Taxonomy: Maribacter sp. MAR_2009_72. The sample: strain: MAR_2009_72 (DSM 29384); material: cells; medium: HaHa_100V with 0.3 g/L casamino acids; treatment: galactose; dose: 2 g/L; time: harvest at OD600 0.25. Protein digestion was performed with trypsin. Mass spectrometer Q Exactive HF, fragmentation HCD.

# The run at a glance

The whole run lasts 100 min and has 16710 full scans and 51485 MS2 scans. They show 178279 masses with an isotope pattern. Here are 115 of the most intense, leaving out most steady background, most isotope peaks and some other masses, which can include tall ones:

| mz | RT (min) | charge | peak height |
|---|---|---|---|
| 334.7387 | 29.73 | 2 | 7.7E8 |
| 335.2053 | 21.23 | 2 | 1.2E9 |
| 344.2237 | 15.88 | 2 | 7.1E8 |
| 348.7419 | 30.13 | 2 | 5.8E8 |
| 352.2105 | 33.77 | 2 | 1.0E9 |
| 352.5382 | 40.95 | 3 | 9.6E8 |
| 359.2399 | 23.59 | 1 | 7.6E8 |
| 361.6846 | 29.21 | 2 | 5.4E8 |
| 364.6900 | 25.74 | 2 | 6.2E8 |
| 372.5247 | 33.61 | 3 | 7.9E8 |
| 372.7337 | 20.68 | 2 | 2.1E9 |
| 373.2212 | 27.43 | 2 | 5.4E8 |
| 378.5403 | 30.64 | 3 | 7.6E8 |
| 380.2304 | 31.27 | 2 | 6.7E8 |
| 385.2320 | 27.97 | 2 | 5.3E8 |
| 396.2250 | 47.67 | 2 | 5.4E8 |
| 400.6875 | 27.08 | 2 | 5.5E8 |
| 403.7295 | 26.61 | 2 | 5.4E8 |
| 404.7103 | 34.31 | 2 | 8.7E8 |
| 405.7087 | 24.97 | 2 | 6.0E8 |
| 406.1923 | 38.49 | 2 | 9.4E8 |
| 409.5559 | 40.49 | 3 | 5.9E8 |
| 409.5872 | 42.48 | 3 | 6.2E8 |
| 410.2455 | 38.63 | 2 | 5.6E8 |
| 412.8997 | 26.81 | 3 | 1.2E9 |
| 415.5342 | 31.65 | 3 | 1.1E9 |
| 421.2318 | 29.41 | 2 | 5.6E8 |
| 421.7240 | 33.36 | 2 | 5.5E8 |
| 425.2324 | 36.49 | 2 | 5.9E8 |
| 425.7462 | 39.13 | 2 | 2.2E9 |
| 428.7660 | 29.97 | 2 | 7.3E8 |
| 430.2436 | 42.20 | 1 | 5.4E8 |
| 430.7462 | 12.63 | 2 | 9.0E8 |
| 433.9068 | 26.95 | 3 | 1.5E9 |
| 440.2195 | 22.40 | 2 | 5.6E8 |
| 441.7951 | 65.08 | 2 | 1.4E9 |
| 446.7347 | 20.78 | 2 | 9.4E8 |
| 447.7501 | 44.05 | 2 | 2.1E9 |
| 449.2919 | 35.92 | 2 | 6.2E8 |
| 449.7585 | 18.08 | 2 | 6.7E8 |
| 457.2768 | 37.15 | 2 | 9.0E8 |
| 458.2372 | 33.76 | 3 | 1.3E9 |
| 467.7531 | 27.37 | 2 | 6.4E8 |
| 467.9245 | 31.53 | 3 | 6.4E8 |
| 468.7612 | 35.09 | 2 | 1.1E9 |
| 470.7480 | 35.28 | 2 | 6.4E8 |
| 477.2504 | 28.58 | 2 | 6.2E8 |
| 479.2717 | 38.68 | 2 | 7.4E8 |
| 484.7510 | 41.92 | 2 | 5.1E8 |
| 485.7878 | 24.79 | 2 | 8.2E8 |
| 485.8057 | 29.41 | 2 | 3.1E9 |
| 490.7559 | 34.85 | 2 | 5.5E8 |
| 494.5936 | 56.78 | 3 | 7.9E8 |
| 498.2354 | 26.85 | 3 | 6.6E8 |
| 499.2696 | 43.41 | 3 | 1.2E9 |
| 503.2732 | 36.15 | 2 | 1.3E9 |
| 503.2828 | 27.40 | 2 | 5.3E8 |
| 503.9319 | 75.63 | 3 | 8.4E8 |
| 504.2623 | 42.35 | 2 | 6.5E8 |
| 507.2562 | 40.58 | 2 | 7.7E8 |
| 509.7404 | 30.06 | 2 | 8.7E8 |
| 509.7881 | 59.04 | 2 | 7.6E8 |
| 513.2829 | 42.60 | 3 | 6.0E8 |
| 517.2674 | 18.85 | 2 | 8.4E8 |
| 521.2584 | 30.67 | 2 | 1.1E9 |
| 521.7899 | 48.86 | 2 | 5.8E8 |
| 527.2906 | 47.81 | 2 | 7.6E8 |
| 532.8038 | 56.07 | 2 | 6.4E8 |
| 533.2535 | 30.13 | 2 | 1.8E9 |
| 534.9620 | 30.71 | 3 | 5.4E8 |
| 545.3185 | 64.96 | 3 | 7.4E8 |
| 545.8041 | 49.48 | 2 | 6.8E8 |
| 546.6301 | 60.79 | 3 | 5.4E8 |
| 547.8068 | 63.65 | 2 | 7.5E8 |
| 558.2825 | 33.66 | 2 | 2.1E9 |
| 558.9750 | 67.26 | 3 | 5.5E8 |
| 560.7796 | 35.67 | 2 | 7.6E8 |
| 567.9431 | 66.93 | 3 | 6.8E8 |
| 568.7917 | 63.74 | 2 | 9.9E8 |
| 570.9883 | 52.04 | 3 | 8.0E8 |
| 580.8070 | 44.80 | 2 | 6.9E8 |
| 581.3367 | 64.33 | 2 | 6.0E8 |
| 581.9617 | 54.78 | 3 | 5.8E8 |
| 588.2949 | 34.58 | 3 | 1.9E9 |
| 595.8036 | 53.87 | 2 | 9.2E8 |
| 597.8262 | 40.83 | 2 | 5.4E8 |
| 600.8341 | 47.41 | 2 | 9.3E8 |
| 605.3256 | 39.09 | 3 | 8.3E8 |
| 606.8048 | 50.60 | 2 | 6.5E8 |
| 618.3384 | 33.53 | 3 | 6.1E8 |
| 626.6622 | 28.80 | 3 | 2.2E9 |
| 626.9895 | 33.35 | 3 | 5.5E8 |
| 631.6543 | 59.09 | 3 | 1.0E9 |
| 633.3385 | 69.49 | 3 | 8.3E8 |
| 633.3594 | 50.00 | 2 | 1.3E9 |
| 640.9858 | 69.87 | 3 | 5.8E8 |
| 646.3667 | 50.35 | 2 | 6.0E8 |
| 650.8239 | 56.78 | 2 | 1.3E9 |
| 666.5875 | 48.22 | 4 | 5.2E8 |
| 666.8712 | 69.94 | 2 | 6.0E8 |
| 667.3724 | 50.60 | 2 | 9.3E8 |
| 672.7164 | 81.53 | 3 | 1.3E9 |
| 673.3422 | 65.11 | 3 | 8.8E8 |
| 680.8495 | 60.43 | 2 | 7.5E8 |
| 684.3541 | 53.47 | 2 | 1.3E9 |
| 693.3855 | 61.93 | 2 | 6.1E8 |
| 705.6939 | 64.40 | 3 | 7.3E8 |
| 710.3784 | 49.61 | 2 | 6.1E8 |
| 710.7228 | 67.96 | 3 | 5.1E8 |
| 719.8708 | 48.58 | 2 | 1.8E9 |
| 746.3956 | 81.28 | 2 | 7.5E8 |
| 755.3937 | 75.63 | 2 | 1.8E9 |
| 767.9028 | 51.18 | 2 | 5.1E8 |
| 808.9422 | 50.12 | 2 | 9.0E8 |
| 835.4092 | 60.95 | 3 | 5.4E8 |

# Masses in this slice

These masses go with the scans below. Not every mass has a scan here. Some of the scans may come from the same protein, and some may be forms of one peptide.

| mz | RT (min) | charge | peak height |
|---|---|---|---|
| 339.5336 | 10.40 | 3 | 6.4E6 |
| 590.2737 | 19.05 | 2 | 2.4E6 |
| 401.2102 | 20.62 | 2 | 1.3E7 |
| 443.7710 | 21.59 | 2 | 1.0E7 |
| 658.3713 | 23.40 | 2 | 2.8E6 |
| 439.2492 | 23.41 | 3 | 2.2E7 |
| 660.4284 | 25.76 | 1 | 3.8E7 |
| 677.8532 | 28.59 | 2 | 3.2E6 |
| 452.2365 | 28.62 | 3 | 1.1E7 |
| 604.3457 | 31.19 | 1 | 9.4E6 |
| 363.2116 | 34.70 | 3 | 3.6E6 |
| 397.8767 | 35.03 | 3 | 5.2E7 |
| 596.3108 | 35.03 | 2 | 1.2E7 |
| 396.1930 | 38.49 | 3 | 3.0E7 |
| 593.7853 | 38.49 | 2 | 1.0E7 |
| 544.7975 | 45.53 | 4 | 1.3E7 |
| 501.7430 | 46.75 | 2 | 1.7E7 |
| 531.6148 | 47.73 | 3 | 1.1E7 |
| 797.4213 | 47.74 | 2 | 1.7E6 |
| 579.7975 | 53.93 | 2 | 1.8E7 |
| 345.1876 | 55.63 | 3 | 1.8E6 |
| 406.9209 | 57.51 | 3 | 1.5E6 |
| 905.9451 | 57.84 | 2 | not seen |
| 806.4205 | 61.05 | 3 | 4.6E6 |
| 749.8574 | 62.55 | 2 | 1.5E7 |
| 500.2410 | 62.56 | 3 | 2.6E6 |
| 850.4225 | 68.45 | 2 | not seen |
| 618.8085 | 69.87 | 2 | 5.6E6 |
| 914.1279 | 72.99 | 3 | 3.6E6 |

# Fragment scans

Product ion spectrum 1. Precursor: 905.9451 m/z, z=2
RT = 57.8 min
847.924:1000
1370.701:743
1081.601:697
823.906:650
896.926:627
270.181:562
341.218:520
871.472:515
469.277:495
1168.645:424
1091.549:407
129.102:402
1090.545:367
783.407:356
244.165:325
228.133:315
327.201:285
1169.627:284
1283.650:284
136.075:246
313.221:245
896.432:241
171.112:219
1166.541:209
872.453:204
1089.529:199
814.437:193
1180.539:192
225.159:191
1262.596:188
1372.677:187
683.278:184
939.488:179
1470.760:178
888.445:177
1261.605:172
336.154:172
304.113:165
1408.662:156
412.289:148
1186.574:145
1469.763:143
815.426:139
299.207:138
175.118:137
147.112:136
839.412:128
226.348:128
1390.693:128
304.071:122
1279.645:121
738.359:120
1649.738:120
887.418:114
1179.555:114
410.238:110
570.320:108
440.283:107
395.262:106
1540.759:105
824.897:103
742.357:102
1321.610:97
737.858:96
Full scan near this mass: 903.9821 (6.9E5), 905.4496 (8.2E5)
Fragment ions: nothing assigned
Proposed sequence: unassigned
A peptide near this m/z would explain some peaks: IGVAVSDSPIGPFTPQPK (2+, m/z 905.49): y1+ (147.112); b2+ (171.112); y2+ (244.165); b3+ (270.181); b4+ (341.218); y4+ (469.277); y8+ (871.472); y10+ (1081.601); y13+ (1370.701); y14+ (1469.763)

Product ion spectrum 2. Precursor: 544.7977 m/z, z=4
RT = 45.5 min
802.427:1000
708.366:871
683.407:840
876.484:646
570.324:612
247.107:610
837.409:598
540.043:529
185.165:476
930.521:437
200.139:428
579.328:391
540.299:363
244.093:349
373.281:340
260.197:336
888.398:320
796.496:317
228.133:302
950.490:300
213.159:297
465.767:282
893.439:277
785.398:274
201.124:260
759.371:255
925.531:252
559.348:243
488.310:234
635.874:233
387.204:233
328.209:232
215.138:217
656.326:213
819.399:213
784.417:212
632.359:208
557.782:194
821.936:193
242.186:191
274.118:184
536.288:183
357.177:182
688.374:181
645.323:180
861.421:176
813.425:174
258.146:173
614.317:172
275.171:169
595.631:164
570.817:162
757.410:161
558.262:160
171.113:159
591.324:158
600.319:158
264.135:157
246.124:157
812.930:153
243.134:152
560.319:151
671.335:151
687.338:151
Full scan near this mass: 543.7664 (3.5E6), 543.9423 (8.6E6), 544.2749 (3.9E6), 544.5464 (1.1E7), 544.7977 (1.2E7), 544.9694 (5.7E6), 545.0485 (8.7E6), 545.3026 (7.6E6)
Fragment ions: nothing assigned
Proposed sequence: not identified

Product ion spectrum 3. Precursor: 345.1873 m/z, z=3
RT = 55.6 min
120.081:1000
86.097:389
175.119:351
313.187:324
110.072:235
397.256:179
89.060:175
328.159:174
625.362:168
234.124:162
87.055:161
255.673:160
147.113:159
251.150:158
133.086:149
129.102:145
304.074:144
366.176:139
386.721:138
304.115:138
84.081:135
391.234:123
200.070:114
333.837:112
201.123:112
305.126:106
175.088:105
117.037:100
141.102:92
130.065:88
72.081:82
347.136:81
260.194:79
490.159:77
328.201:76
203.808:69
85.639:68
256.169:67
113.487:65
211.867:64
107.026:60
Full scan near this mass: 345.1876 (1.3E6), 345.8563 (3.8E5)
Fragment ions: y1+ (147.113); y2+ (260.194); y3+ (397.256); y4++ (255.673); y5+ (625.362); y5++ (313.187); y6++ (386.721); y1-H2O+ (129.102); a1+ (87.055); a2+ (234.124); int. LH (251.150); int. DLH (366.176); Imm-K-NH3 (84.081); Imm-L/I (86.097); Imm-H (110.072); Imm-F (120.081)
Proposed sequence: NFFDLHIK
Certainty: very strong

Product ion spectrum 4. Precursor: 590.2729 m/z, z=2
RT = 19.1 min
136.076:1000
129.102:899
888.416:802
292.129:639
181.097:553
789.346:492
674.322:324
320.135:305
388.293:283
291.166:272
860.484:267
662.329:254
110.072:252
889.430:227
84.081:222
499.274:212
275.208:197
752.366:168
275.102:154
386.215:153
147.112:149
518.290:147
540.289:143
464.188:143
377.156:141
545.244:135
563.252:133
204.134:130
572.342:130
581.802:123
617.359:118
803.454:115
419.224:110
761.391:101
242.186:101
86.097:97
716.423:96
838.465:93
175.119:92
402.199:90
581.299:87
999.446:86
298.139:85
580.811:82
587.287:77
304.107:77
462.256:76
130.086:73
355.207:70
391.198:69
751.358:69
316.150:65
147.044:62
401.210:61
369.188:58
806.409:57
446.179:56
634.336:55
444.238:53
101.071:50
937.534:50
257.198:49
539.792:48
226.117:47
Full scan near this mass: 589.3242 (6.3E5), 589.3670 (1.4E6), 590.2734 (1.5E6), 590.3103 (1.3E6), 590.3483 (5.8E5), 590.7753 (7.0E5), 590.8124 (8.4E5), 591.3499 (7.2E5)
Fragment ions: y1+ (175.119); y3+ (386.215); y5+ (587.287); y6+ (674.322); y7+ (789.346); y8+ (888.416); b2+ (292.129); b3+ (391.198); y3-NH3+ (369.188); y9-NH3+ (999.446); b2-NH3+ (275.102); Imm-Q (101.071); Imm-Y (136.076)
Proposed sequence: YQVDSSNPNR
Certainty: very strong

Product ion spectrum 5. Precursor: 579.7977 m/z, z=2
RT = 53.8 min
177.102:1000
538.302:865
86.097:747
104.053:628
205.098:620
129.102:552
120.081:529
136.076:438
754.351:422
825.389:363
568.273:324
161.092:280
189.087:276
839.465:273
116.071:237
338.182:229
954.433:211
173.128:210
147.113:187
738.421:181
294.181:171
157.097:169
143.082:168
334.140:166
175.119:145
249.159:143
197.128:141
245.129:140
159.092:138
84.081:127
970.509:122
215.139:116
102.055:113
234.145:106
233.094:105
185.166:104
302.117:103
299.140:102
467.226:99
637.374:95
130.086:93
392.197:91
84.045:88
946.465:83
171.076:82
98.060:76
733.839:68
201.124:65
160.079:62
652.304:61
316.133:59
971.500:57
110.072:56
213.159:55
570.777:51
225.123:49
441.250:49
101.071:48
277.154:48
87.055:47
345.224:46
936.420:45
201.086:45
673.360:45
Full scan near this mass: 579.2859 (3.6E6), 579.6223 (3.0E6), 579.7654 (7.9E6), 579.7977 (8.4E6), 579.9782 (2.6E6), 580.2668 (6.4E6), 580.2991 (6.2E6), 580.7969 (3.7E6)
Fragment ions: y1+ (147.113); y2+ (294.181); y3+ (441.250); y4+ (538.302); y5+ (637.374); y6+ (738.421); y7+ (839.465); y8+ (970.509); b2+ (189.087); y1-H2O+ (129.102); y1-NH3+ (130.086); y2-NH3+ (277.154); b2-H2O+ (171.076); b3-H2O+ (302.117); a2+ (161.092); int. PFF (392.197); Imm-K-NH3 (84.081); Imm-M (104.053); Imm-F (120.081)
Proposed sequence: STMTTVPFFK
Certainty: very strong
Probably co-isolated: GFEAWTEYR (2+, m/z 579.77): y1+ (175.119); b2+ (205.098); b3+ (334.140); y2+ (338.182); y3+ (467.226); y4+ (568.273); y5+ (754.351); y6+ (825.389); y7+ (954.433)

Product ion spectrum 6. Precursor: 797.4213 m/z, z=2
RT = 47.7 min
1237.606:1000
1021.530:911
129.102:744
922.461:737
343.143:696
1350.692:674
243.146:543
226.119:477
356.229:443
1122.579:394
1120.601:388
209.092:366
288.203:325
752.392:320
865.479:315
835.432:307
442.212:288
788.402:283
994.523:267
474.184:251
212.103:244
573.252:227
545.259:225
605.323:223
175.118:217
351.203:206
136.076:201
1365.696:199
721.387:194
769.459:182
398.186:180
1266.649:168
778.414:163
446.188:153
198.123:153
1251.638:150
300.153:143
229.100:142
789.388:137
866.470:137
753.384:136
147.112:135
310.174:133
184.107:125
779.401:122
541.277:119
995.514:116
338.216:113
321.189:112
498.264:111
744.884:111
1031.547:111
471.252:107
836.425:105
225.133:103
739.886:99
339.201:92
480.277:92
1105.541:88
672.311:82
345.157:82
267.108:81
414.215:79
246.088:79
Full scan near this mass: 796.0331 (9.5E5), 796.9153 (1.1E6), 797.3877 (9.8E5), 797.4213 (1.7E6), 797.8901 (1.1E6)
Fragment ions: y1+ (175.118); y2+ (288.203); y5+ (605.323); y6+ (752.392); y7+ (865.479); y8+ (994.523); y9+ (1122.579); y10+ (1237.606); y11+ (1350.692); y12++ (739.886); b2+ (243.146); b3+ (356.229); b4+ (471.252); y9-NH3+ (1105.541); b2-H2O+ (225.133); b2-NH3+ (226.119); b3-H2O+ (338.216); b3-NH3+ (339.201); p-NH3++ (788.402)
Proposed sequence: NKIDQELFSTEIR selected as M+1
Certainty: very strong

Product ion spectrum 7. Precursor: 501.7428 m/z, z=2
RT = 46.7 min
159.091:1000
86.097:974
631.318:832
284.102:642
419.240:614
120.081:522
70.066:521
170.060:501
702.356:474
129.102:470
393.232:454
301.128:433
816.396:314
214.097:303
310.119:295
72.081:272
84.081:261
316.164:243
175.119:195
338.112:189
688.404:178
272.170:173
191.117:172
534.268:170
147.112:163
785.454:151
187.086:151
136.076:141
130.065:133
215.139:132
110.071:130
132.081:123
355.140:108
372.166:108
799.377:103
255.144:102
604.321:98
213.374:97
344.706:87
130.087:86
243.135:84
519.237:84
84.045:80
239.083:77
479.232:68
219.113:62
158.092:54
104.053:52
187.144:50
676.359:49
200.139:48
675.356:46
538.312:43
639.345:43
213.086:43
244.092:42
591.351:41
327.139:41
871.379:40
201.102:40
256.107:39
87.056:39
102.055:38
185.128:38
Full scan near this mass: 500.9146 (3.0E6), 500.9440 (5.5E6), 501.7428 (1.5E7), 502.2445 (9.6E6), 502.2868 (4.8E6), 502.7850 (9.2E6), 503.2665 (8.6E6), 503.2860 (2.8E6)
Fragment ions: y1+ (175.119); y2+ (272.170); y3+ (419.240); y4+ (534.268); y5+ (631.318); y5++ (316.164); y6+ (702.356); y7+ (816.396); b2+ (301.128); b3+ (372.166); y1-NH3+ (158.092); y2-NH3+ (255.144); y7-NH3+ (799.377); b2-NH3+ (284.102); b3-NH3+ (355.140); int. PD (213.086); Imm-P (70.066); Imm-N (87.056); Imm-F (120.081); Imm-W (159.091)
Proposed sequence: WNAPDFPR
Certainty: very strong

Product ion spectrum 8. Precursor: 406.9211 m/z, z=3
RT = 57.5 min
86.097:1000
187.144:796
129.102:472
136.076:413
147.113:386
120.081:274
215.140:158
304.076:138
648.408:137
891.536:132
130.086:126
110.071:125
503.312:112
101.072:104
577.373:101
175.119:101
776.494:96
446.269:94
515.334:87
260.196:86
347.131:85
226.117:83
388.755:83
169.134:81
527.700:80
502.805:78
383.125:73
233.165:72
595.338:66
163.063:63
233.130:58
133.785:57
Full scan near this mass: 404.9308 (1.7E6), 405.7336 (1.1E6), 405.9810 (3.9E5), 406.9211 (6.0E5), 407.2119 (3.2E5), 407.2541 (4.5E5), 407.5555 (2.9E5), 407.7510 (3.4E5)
Fragment ions: y1+ (147.113); y2+ (260.196); y5+ (577.373); y6+ (648.408); y7+ (776.494); y7++ (388.755); y8+ (891.536); y8++ (446.269); y9++ (502.805); b2+ (215.140); y1-H2O+ (129.102); y1-NH3+ (130.086); a2+ (187.144); Imm-L/I (86.097); Imm-F (120.081)
Proposed sequence: TILDKAGIFLK
Certainty: very strong

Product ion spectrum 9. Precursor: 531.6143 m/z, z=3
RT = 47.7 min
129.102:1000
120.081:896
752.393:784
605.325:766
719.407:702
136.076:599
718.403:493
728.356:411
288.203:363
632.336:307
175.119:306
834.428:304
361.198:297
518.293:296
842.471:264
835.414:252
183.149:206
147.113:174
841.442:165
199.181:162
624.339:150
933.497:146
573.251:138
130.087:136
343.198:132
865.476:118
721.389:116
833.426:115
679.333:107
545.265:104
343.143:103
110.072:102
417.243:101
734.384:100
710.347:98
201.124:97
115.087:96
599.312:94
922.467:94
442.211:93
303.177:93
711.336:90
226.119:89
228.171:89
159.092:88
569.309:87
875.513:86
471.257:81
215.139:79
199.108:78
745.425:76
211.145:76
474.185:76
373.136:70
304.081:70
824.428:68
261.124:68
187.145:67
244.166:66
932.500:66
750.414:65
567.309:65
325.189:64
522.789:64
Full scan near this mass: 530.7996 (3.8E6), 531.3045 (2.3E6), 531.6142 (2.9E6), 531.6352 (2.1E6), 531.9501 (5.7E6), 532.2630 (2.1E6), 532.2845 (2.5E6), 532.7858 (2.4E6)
Fragment ions: y1+ (175.119); y2+ (288.203); y3+ (417.243); y4+ (518.293); y5+ (605.325); y6+ (752.393); y7+ (865.476); b4+ (471.257); b5+ (599.312); b6+ (728.356); b7+ (841.442); y6-H2O+ (734.384); b2-NH3+ (226.119); b6-H2O+ (710.347); b6-NH3+ (711.336); int. DQE (373.136); Imm-F (120.081)
Proposed sequence: NKIDQELFSTEIR
Certainty: very strong
Probably co-isolated: MPNMVVSGGPGSGLYK (3+, m/z 531.93): y1+ (147.113); b3+ (343.143); b4+ (474.185); y5+ (567.309); b5+ (573.251); y6+ (624.339); y7+ (721.389); y10+ (922.467)

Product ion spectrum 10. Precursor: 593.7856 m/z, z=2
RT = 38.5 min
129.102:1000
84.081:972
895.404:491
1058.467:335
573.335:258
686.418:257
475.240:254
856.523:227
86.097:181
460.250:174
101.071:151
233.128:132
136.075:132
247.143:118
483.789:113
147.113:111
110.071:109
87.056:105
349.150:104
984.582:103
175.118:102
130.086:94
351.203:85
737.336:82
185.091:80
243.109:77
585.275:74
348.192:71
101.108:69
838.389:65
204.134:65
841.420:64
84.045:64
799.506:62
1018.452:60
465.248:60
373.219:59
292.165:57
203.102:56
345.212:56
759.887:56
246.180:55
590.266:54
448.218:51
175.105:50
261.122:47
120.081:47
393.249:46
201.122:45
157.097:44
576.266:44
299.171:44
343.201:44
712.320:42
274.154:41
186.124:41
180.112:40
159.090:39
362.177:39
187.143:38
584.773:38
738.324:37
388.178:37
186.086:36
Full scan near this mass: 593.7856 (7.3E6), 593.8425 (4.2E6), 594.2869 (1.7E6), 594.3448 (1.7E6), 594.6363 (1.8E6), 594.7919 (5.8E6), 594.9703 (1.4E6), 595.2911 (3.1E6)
Fragment ions: y1+ (175.118); y3+ (475.240); y4+ (590.266); y5+ (737.336); y6+ (838.389); y7+ (895.404); y8+ (1058.467); b2+ (292.165); b2-H2O+ (274.154); a1+ (101.108); p-H2O++ (584.773); p-NH3++ (585.275); Imm-K-NH3 (84.081); Imm-N (87.056); Imm-F (120.081); Imm-Y (136.075); Imm-W (159.090)
Proposed sequence: KYGTFDWNR
Certainty: very strong
Probably co-isolated: TTQGLILSPTR (2+, m/z 593.84): b2+ (203.102); y3+ (373.219); y4+ (460.250); y5+ (573.335); y6+ (686.418); y7+ (799.506); y8+ (856.523); y9+ (984.582)

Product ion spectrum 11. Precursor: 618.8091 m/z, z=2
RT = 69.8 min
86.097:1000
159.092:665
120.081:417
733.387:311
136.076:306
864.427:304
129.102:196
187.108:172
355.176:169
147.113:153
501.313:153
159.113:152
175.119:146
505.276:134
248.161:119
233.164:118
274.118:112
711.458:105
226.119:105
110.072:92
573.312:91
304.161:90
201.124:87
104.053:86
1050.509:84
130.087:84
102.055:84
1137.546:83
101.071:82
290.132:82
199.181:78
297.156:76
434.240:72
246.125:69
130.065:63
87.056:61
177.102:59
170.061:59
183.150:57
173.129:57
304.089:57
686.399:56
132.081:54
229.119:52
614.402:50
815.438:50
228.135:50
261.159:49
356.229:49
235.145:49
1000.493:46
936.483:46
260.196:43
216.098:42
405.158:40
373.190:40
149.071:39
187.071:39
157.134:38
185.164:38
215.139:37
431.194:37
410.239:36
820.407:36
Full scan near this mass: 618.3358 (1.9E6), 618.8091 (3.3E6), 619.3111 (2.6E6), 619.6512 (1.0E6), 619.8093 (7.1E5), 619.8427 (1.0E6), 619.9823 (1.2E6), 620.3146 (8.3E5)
Fragment ions: y1+ (147.113); y2+ (248.161); y3+ (434.240); y4+ (505.276); y6+ (733.387); y7+ (864.427); y8+ (1050.509); y9+ (1137.546); b2+ (187.108); b3+ (373.190); y1-H2O+ (129.102); y1-NH3+ (130.087); b3-H2O+ (355.176); a2+ (159.113); int. DA (187.071); int. LD-CO (201.124); int. LD (229.119); int. SW-CO (246.125); int. SW (274.118); int. SWM (405.158); int. MLDA (431.194); Imm-L/I (86.097); Imm-M (104.053); Imm-W (159.092)
Proposed sequence: VSWMLDAWTK
Certainty: very strong

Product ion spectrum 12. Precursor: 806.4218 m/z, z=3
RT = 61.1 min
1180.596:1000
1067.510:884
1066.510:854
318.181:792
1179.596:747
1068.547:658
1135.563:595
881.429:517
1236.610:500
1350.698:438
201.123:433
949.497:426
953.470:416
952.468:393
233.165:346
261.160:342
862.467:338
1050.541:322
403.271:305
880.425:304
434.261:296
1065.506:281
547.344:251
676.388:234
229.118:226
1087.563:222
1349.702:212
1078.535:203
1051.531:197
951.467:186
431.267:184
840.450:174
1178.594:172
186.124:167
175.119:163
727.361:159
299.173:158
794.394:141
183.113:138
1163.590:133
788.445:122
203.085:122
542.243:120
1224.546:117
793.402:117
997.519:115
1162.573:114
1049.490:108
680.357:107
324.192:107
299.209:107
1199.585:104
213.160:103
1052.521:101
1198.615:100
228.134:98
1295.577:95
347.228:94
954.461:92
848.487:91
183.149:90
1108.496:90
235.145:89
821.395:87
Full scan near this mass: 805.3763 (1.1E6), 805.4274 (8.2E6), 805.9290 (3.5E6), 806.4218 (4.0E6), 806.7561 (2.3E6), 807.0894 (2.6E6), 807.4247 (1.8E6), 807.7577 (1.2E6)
Fragment ions: y3+ (347.228); y4+ (434.261); y5+ (547.344); y6+ (676.388); y7+ (862.467); y8+ (949.497); y9+ (1078.535); y10+ (1135.563); y11+ (1236.610); y12+ (1349.702); b2+ (229.118); b10+ (1068.547); b3-H2O+ (324.192); b8-H2O+ (848.487); b10-H2O+ (1050.541); b10-NH3+ (1051.531); a2+ (201.123); int. LGK (299.209); int. PIESD (542.243)
Proposed sequence: EVLGKPIESDITGESWELSTVK
Certainty: very strong

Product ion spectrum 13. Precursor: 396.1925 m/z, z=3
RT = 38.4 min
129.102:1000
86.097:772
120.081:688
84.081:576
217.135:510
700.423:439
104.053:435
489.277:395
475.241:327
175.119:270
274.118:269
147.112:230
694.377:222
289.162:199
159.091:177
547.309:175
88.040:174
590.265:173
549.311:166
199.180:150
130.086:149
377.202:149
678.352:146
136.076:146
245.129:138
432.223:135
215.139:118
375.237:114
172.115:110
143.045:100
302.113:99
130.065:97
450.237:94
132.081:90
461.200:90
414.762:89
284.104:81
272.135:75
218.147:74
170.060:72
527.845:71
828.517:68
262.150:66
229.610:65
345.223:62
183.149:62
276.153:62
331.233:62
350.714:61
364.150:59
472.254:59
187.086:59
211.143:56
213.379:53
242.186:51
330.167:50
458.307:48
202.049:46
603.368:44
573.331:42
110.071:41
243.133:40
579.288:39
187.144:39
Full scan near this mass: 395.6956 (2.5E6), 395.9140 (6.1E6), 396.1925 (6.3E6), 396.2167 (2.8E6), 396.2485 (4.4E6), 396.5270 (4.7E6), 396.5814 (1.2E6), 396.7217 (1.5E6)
The same neutral mass as scan 10, in a different charge state and at about the same time. The peaks in common include scan 10's y1+, y3+ and y4+.
Fragment ions: y1+ (175.119); y2+ (289.162); y3+ (475.241); y4+ (590.265); b4+ (450.237); y2-NH3+ (272.135); y3-NH3++ (229.610); b4-H2O+ (432.223); b5-H2O+ (579.288); int. TFD (364.150); Imm-K-NH3 (84.081); Imm-D (88.040); Imm-F (120.081); Imm-Y (136.076); Imm-W (159.091)
Proposed sequence: KYGTFDWNR
Certainty: very strong

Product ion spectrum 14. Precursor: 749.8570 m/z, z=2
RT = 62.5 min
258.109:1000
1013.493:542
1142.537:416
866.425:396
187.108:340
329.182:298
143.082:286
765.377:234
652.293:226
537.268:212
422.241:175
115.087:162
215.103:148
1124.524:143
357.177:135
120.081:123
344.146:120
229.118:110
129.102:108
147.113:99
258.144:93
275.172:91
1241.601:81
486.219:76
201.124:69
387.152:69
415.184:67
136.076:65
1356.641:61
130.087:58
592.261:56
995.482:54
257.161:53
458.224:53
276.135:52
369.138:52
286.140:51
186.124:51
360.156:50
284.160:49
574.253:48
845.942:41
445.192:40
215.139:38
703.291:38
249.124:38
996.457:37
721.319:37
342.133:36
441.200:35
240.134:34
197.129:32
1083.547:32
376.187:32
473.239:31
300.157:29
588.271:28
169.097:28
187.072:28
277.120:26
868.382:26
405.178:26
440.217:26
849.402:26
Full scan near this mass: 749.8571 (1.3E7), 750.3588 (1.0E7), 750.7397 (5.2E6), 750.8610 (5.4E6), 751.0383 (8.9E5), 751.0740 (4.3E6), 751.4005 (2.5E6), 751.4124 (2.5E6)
Fragment ions: y1+ (147.113); y2+ (275.172); y3+ (422.241); y4+ (537.268); y5+ (652.293); y6+ (765.377); y7+ (866.425); y8+ (1013.493); y9+ (1142.537); y10+ (1241.601); y11+ (1356.641); b2+ (143.082); b3+ (258.109); b4+ (357.177); b5+ (486.219); y1-H2O+ (129.102); y1-NH3+ (130.087); y2-H2O+ (257.161); y2-NH3+ (258.144); y7-NH3+ (849.402); y8-H2O+ (995.482); y9-H2O+ (1124.524); a2+ (115.087); a4+ (329.182); a5+ (458.224); int. AD (187.072); int. DV-CO (187.108); int. TL-H2O (197.129); int. VE-CO (201.124); int. DV (215.103); int. TL (215.139); int. VE (229.118); int. FT (249.124); int. FQ (276.135); int. EF (277.120); int. ADV (286.140); int. DVE (344.146); int. VEF (376.187); int. ADVE (415.184); int. TLDD (445.192); Imm-F (120.081)
Proposed sequence: AADVEFTLDDFQK
Certainty: very strong

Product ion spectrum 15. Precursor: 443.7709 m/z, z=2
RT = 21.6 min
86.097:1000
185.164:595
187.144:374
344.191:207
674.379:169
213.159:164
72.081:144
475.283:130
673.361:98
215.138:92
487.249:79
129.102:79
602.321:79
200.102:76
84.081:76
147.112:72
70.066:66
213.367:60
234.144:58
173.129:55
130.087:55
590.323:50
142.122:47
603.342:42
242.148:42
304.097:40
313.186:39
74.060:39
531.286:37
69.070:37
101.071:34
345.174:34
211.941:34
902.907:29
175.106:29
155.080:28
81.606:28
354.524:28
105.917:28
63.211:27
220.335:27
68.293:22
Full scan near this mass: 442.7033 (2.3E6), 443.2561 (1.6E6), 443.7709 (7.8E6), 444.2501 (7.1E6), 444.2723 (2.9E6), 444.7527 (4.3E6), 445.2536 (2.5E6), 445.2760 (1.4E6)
Fragment ions: y1+ (147.112); y2+ (234.144); y4+ (475.283); y5+ (603.342); y6+ (674.379); b2+ (213.159); y1-H2O+ (129.102); y1-NH3+ (130.087); y3-H2O+ (344.191); y3-NH3+ (345.174); a2+ (185.164); int. AQ (200.102); int. QL (242.148); int. AQL (313.186); Imm-V (72.081); Imm-K-NH3 (84.081); Imm-L/I (86.097); Imm-Q (101.071)
Proposed sequence: IVAQLQSK
Certainty: strong

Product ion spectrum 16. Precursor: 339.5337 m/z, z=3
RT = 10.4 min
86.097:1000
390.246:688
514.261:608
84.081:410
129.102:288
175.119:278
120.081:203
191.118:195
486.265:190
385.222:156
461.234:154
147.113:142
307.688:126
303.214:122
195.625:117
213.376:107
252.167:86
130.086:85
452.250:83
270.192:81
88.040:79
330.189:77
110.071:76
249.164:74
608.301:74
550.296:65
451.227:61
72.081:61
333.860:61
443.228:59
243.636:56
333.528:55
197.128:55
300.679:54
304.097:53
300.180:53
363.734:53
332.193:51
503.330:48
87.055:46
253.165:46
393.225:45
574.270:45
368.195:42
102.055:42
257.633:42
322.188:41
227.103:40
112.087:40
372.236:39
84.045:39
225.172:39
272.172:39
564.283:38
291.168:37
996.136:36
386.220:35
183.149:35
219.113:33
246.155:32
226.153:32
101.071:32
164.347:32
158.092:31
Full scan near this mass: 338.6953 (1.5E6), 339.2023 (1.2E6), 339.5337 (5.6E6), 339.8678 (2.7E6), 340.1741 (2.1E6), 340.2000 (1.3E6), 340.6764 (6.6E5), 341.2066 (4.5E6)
Fragment ions: y1+ (175.119); y2+ (303.214); y3+ (390.246); y3++ (195.625); y4+ (503.330); y4++ (252.167); y7++ (452.250); b2+ (270.192); b3+ (385.222); b4+ (514.261); b4++ (257.633); y1-NH3+ (158.092); y3-H2O+ (372.236); y5-H2O++ (307.688); b2-NH3+ (253.165); b3-NH3+ (368.195); a4+ (486.265); p-H2O+++ (333.528); p-NH3+++ (333.860); Imm-E-H2O (84.045); Imm-K-NH3 (84.081); Imm-L/I (86.097); Imm-D (88.040); Imm-E (102.055); Imm-R-NH3 (112.087)
Proposed sequence: LRDEISKR
Certainty: very strong

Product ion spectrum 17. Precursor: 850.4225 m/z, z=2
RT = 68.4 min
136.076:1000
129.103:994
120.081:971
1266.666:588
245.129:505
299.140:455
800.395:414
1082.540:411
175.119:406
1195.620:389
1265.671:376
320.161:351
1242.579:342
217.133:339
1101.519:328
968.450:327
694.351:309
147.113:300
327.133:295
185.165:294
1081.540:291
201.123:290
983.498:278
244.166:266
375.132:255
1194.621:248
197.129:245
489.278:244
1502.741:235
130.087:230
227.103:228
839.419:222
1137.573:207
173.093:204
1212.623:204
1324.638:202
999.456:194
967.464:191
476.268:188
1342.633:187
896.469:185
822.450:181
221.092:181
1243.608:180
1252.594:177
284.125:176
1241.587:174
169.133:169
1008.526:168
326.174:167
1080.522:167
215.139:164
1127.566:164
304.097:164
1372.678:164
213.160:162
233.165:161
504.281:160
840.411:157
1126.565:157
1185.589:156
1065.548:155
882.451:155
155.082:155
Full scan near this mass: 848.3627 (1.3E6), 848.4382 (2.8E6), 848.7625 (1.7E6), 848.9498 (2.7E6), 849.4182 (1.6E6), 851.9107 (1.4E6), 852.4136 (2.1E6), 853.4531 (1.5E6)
Fragment ions: nothing assigned
Proposed sequence: no reliable match

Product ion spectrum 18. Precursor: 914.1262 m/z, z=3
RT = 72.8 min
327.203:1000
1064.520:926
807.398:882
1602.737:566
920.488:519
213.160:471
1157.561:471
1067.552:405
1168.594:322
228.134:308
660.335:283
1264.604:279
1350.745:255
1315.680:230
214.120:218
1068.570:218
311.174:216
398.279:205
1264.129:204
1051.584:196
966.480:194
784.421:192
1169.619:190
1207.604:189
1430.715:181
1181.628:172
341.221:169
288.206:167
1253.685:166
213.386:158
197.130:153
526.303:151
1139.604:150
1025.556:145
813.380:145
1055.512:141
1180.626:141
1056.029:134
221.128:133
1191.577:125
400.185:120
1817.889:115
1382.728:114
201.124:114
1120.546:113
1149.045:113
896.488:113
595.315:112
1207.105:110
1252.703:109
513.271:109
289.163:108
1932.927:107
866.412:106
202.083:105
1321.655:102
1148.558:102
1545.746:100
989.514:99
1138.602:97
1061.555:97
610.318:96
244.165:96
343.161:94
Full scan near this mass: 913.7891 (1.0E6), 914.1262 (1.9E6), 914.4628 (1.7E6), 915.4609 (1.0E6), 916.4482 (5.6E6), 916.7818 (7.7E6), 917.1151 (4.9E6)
Fragment ions: y2+ (288.206); y5+ (660.335); y6+ (807.398); y7+ (920.488); y8+ (1067.552); y9+ (1168.594); y10+ (1315.680); y11+ (1430.715); y12+ (1545.746); y13+ (1602.737); y15+ (1817.889); y16++ (966.480); y18++ (1064.520); y20++ (1157.561); y21++ (1207.105); y22++ (1264.129); b2+ (213.160); b3+ (327.203); y18-H2O++ (1055.512); y18-NH3++ (1056.029); y19-NH3++ (1120.546); y20-H2O++ (1148.558); y20-NH3++ (1149.045); b6-NH3+ (595.315); int. PV (197.130); int. NS (202.083); int. NV (214.120); int. LN (228.134); int. PVN (311.174); int. NVGE (400.185); int. PVNSK (526.303); y21++ M+1 (1207.604)
Proposed sequence: VLNVGEPVNSKGDDFTFIFNEELR selected as M+1
Certainty: very strong

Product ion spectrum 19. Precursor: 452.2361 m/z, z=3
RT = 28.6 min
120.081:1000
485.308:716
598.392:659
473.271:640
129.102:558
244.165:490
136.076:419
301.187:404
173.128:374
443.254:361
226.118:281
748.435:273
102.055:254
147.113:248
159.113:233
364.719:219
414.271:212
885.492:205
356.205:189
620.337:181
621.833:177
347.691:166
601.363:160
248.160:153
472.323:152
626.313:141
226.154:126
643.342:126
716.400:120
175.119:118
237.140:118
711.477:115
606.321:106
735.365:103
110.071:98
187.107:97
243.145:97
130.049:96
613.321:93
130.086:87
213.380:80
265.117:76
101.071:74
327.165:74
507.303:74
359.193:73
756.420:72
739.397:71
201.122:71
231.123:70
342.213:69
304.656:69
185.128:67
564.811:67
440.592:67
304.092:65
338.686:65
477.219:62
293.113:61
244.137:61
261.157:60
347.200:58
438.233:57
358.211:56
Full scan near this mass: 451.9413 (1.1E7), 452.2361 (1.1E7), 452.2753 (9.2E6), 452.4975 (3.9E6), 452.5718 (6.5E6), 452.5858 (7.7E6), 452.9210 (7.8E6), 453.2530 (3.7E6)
Fragment ions: y1+ (147.113); y2+ (248.160); y4+ (473.271); y4++ (237.140); y5+ (620.337); b2+ (243.145); b3+ (342.213); b4+ (443.254); b5+ (606.321); b6+ (735.365); y1-H2O+ (129.102); y1-NH3+ (130.086); y3-H2O+ (358.211); y3-NH3+ (359.193); b2-NH3+ (226.118); int. PQT (327.165); Imm-Q (101.071); Imm-E (102.055); Imm-F (120.081); Imm-Y (136.076)
Proposed sequence: NKVTYEFPQTK
Certainty: strong
Probably co-isolated: KKEEQILALGPK (3+, m/z 451.94): y2+ (244.165); y3+ (301.187); y4+ (414.271); y5+ (485.308); y6+ (598.392); b5+ (643.342); y7+ (711.477); b6+ (756.420)

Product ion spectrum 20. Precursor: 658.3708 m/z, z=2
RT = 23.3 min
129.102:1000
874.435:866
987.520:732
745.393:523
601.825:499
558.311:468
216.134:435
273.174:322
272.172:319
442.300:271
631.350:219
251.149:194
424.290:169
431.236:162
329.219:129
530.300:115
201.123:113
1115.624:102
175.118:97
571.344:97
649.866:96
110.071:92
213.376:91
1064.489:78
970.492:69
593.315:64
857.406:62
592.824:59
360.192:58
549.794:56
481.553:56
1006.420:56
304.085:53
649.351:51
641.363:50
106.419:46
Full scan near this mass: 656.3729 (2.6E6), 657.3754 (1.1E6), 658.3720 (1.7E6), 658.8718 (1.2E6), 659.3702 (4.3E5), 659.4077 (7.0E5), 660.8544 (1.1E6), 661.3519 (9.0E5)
Fragment ions: y1+ (175.118); y4+ (431.236); y5+ (530.300); y6+ (631.350); y7+ (745.393); y8+ (874.435); y9+ (987.520); y10+ (1115.624); y10++ (558.311); y11++ (601.825); b2+ (201.123); b3+ (329.219); b4+ (442.300); b5+ (571.344); y8-NH3+ (857.406); y9-NH3+ (970.492); y10-NH3++ (549.794); y11-H2O++ (592.824); y11-NH3++ (593.315); b4-H2O+ (424.290); int. SK (216.134)
Proposed sequence: ISKLENTVANAR
Certainty: very strong

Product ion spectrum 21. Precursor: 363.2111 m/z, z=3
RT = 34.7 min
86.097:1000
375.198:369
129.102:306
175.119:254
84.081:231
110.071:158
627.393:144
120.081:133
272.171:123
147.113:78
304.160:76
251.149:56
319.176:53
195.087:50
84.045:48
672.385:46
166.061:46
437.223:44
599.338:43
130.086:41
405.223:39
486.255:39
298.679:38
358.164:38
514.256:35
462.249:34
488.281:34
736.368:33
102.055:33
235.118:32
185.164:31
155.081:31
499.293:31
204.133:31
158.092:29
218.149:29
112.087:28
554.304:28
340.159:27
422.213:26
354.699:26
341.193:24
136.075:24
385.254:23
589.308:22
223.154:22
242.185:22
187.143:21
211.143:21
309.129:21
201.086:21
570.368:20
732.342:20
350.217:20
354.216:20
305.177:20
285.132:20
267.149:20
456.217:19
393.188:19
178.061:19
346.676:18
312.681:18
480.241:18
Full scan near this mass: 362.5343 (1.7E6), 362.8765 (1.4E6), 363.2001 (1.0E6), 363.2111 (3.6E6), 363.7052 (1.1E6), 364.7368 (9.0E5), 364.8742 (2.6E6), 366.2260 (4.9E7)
Fragment ions: y1+ (175.119); y2+ (304.160); y3+ (375.198); y4+ (488.281); y6+ (732.342); b2+ (242.185); b5+ (599.338); y1-NH3+ (158.092); y6-NH3++ (358.164); int. AE (201.086); int. KIDE (486.255); Imm-E-H2O (84.045); Imm-K-NH3 (84.081); Imm-L/I (86.097); Imm-E (102.055); Imm-R-NH3 (112.087)
Proposed sequence: IKIDEIAER selected as M+1
Certainty: very strong

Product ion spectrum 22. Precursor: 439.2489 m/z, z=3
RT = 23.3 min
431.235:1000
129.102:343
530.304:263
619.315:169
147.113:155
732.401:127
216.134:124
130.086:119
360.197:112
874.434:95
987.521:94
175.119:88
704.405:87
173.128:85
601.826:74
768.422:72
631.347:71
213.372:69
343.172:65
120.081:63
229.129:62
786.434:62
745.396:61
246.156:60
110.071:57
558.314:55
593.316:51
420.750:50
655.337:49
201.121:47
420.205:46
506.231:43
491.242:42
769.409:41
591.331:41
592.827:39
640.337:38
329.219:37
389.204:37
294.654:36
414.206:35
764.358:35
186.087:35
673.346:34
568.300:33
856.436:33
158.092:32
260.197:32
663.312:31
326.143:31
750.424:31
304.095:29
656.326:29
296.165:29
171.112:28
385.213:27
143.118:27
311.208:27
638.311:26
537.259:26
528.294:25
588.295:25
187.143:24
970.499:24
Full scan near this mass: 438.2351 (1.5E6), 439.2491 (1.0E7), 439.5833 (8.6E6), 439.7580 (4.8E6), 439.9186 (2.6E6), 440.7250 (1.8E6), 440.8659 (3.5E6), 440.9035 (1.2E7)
The same neutral mass as scan 20, at another charge and at about the same time. The peaks in common include that scan's y4+, y5+, y6+, y7+, y8+, y9+, y10++ and y11++.
Fragment ions: y1+ (175.119); y2+ (246.156); y3+ (360.197); y4+ (431.235); y5+ (530.304); y6+ (631.347); y7+ (745.396); y8+ (874.434); y9+ (987.521); y10++ (558.314); y11++ (601.826); b2+ (201.121); b3+ (329.219); b7+ (786.434); y1-NH3+ (158.092); y2-NH3+ (229.129); y3-NH3+ (343.172); y4-NH3+ (414.206); y8-H2O+ (856.436); y9-NH3+ (970.499); y11-H2O++ (592.827); y11-NH3++ (593.316); b3-H2O+ (311.208); b7-H2O+ (768.422); b7-NH3+ (769.409); b7-NH3++ (385.213); a2+ (173.128); int. VA-CO (143.118); int. VA (171.112); int. AN (186.087); int. SK (216.134)
Proposed sequence: ISKLENTVANAR
Certainty: very strong

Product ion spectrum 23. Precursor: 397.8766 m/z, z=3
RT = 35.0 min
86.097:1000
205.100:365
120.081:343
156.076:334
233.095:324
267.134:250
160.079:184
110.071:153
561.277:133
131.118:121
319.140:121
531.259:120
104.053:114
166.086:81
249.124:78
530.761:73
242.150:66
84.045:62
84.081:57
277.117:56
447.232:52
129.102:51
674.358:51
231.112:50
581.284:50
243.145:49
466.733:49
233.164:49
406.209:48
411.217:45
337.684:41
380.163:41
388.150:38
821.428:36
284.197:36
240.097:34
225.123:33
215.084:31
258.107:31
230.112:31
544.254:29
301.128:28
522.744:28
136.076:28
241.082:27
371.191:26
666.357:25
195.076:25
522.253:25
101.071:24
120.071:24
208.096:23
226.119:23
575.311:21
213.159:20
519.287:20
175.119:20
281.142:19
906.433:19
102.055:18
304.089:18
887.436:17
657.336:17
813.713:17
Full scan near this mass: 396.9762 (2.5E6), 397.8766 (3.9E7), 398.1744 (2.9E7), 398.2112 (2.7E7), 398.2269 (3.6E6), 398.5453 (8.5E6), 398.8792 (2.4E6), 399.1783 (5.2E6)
Fragment ions: y1+ (156.076); y2+ (319.140); y3+ (447.232); y4+ (561.277); y4++ (281.142); y5+ (674.358); y5++ (337.684); y6+ (821.428); y6++ (411.217); b2+ (242.150); b3+ (371.191); y2-H2O+ (301.128); y4-NH3+ (544.254); y5-NH3+ (657.336); y7-H2O++ (466.733); y8-H2O++ (530.761); y8-NH3++ (531.259); b2-NH3+ (225.123); int. QE-CO (230.112); int. QE-H2O (240.097); int. NK (243.145); int. EF-CO (249.124); int. QE (258.107); int. EF (277.117); int. NKY (406.209); int. LNKY (519.287); Imm-E-H2O (84.045); Imm-K-NH3 (84.081); Imm-L/I (86.097); Imm-Q (101.071); Imm-E (102.055); Imm-H (110.071); Imm-F (120.081); Imm-Y (136.076)
Proposed sequence: LQEFLNKYH
Certainty: very strong

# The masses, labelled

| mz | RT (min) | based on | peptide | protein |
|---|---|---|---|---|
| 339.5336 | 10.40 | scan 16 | LRDEISKR | BFN domain-containing protein (A0A1H4JKB1) |
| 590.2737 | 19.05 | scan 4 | YQVDSSNPNR | - |
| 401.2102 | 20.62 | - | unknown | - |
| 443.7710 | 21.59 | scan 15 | IVAQLQSK | - |
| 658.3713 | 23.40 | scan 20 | ISKLENTVANAR | - |
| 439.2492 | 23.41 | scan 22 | ISKLENTVANAR | - |
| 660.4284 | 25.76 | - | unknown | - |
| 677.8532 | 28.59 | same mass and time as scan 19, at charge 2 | NKVTYEFPQTK | - |
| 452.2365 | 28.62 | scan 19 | NKVTYEFPQTK | - |
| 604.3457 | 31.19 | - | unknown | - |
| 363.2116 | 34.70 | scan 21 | IKIDEIAER selected as M+1 | Starvation-inducible DNA-binding protein (A0ABY0UXS8) |
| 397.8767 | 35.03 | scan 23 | LQEFLNKYH | - |
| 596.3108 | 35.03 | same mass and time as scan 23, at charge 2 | LQEFLNKYH | - |
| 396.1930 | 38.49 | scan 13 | KYGTFDWNR | - |
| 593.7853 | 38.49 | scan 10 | KYGTFDWNR | - |
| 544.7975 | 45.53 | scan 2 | unknown | - |
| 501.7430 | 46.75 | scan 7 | WNAPDFPR | - |
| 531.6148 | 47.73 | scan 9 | NKIDQELFSTEIR | - |
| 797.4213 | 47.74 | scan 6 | NKIDQELFSTEIR selected as M+1 | - |
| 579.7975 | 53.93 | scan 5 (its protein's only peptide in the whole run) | STMTTVPFFK | mraY (rests on one peptide) |
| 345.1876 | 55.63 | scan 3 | NFFDLHIK | Starvation-inducible DNA-binding protein (A0ABY0UXS8) |
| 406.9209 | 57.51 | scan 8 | TILDKAGIFLK | BFN domain-containing protein (A0A1H4JKB1) |
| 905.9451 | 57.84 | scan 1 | unknown | - |
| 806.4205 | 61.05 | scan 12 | EVLGKPIESDITGESWELSTVK | - |
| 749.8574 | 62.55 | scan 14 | AADVEFTLDDFQK | - |
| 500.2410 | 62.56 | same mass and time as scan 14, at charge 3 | AADVEFTLDDFQK | - |
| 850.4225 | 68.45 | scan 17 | unknown | - |
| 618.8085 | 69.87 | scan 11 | VSWMLDAWTK | Starvation-inducible DNA-binding protein (A0ABY0UXS8) |
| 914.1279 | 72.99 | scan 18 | VLNVGEPVNSKGDDFTFIFNEELR selected as M+1 | - |

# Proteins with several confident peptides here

- Scans 3, 11 and 21: 3 peptides of Starvation-inducible DNA-binding protein (SAMN05192545_3490, A0ABY0UXS8, Maribacter dokdonensis). These scans cover residues 43-50, 60-68 and 145-154 of its 155 residues.
- Scans 8 and 16: 2 peptides of BFN domain-containing protein (SAMN05192540_0428, A0A1H4JKB1, Maribacter dokdonensis). These scans cover residues 151-161 and 225-232 of its 233 residues.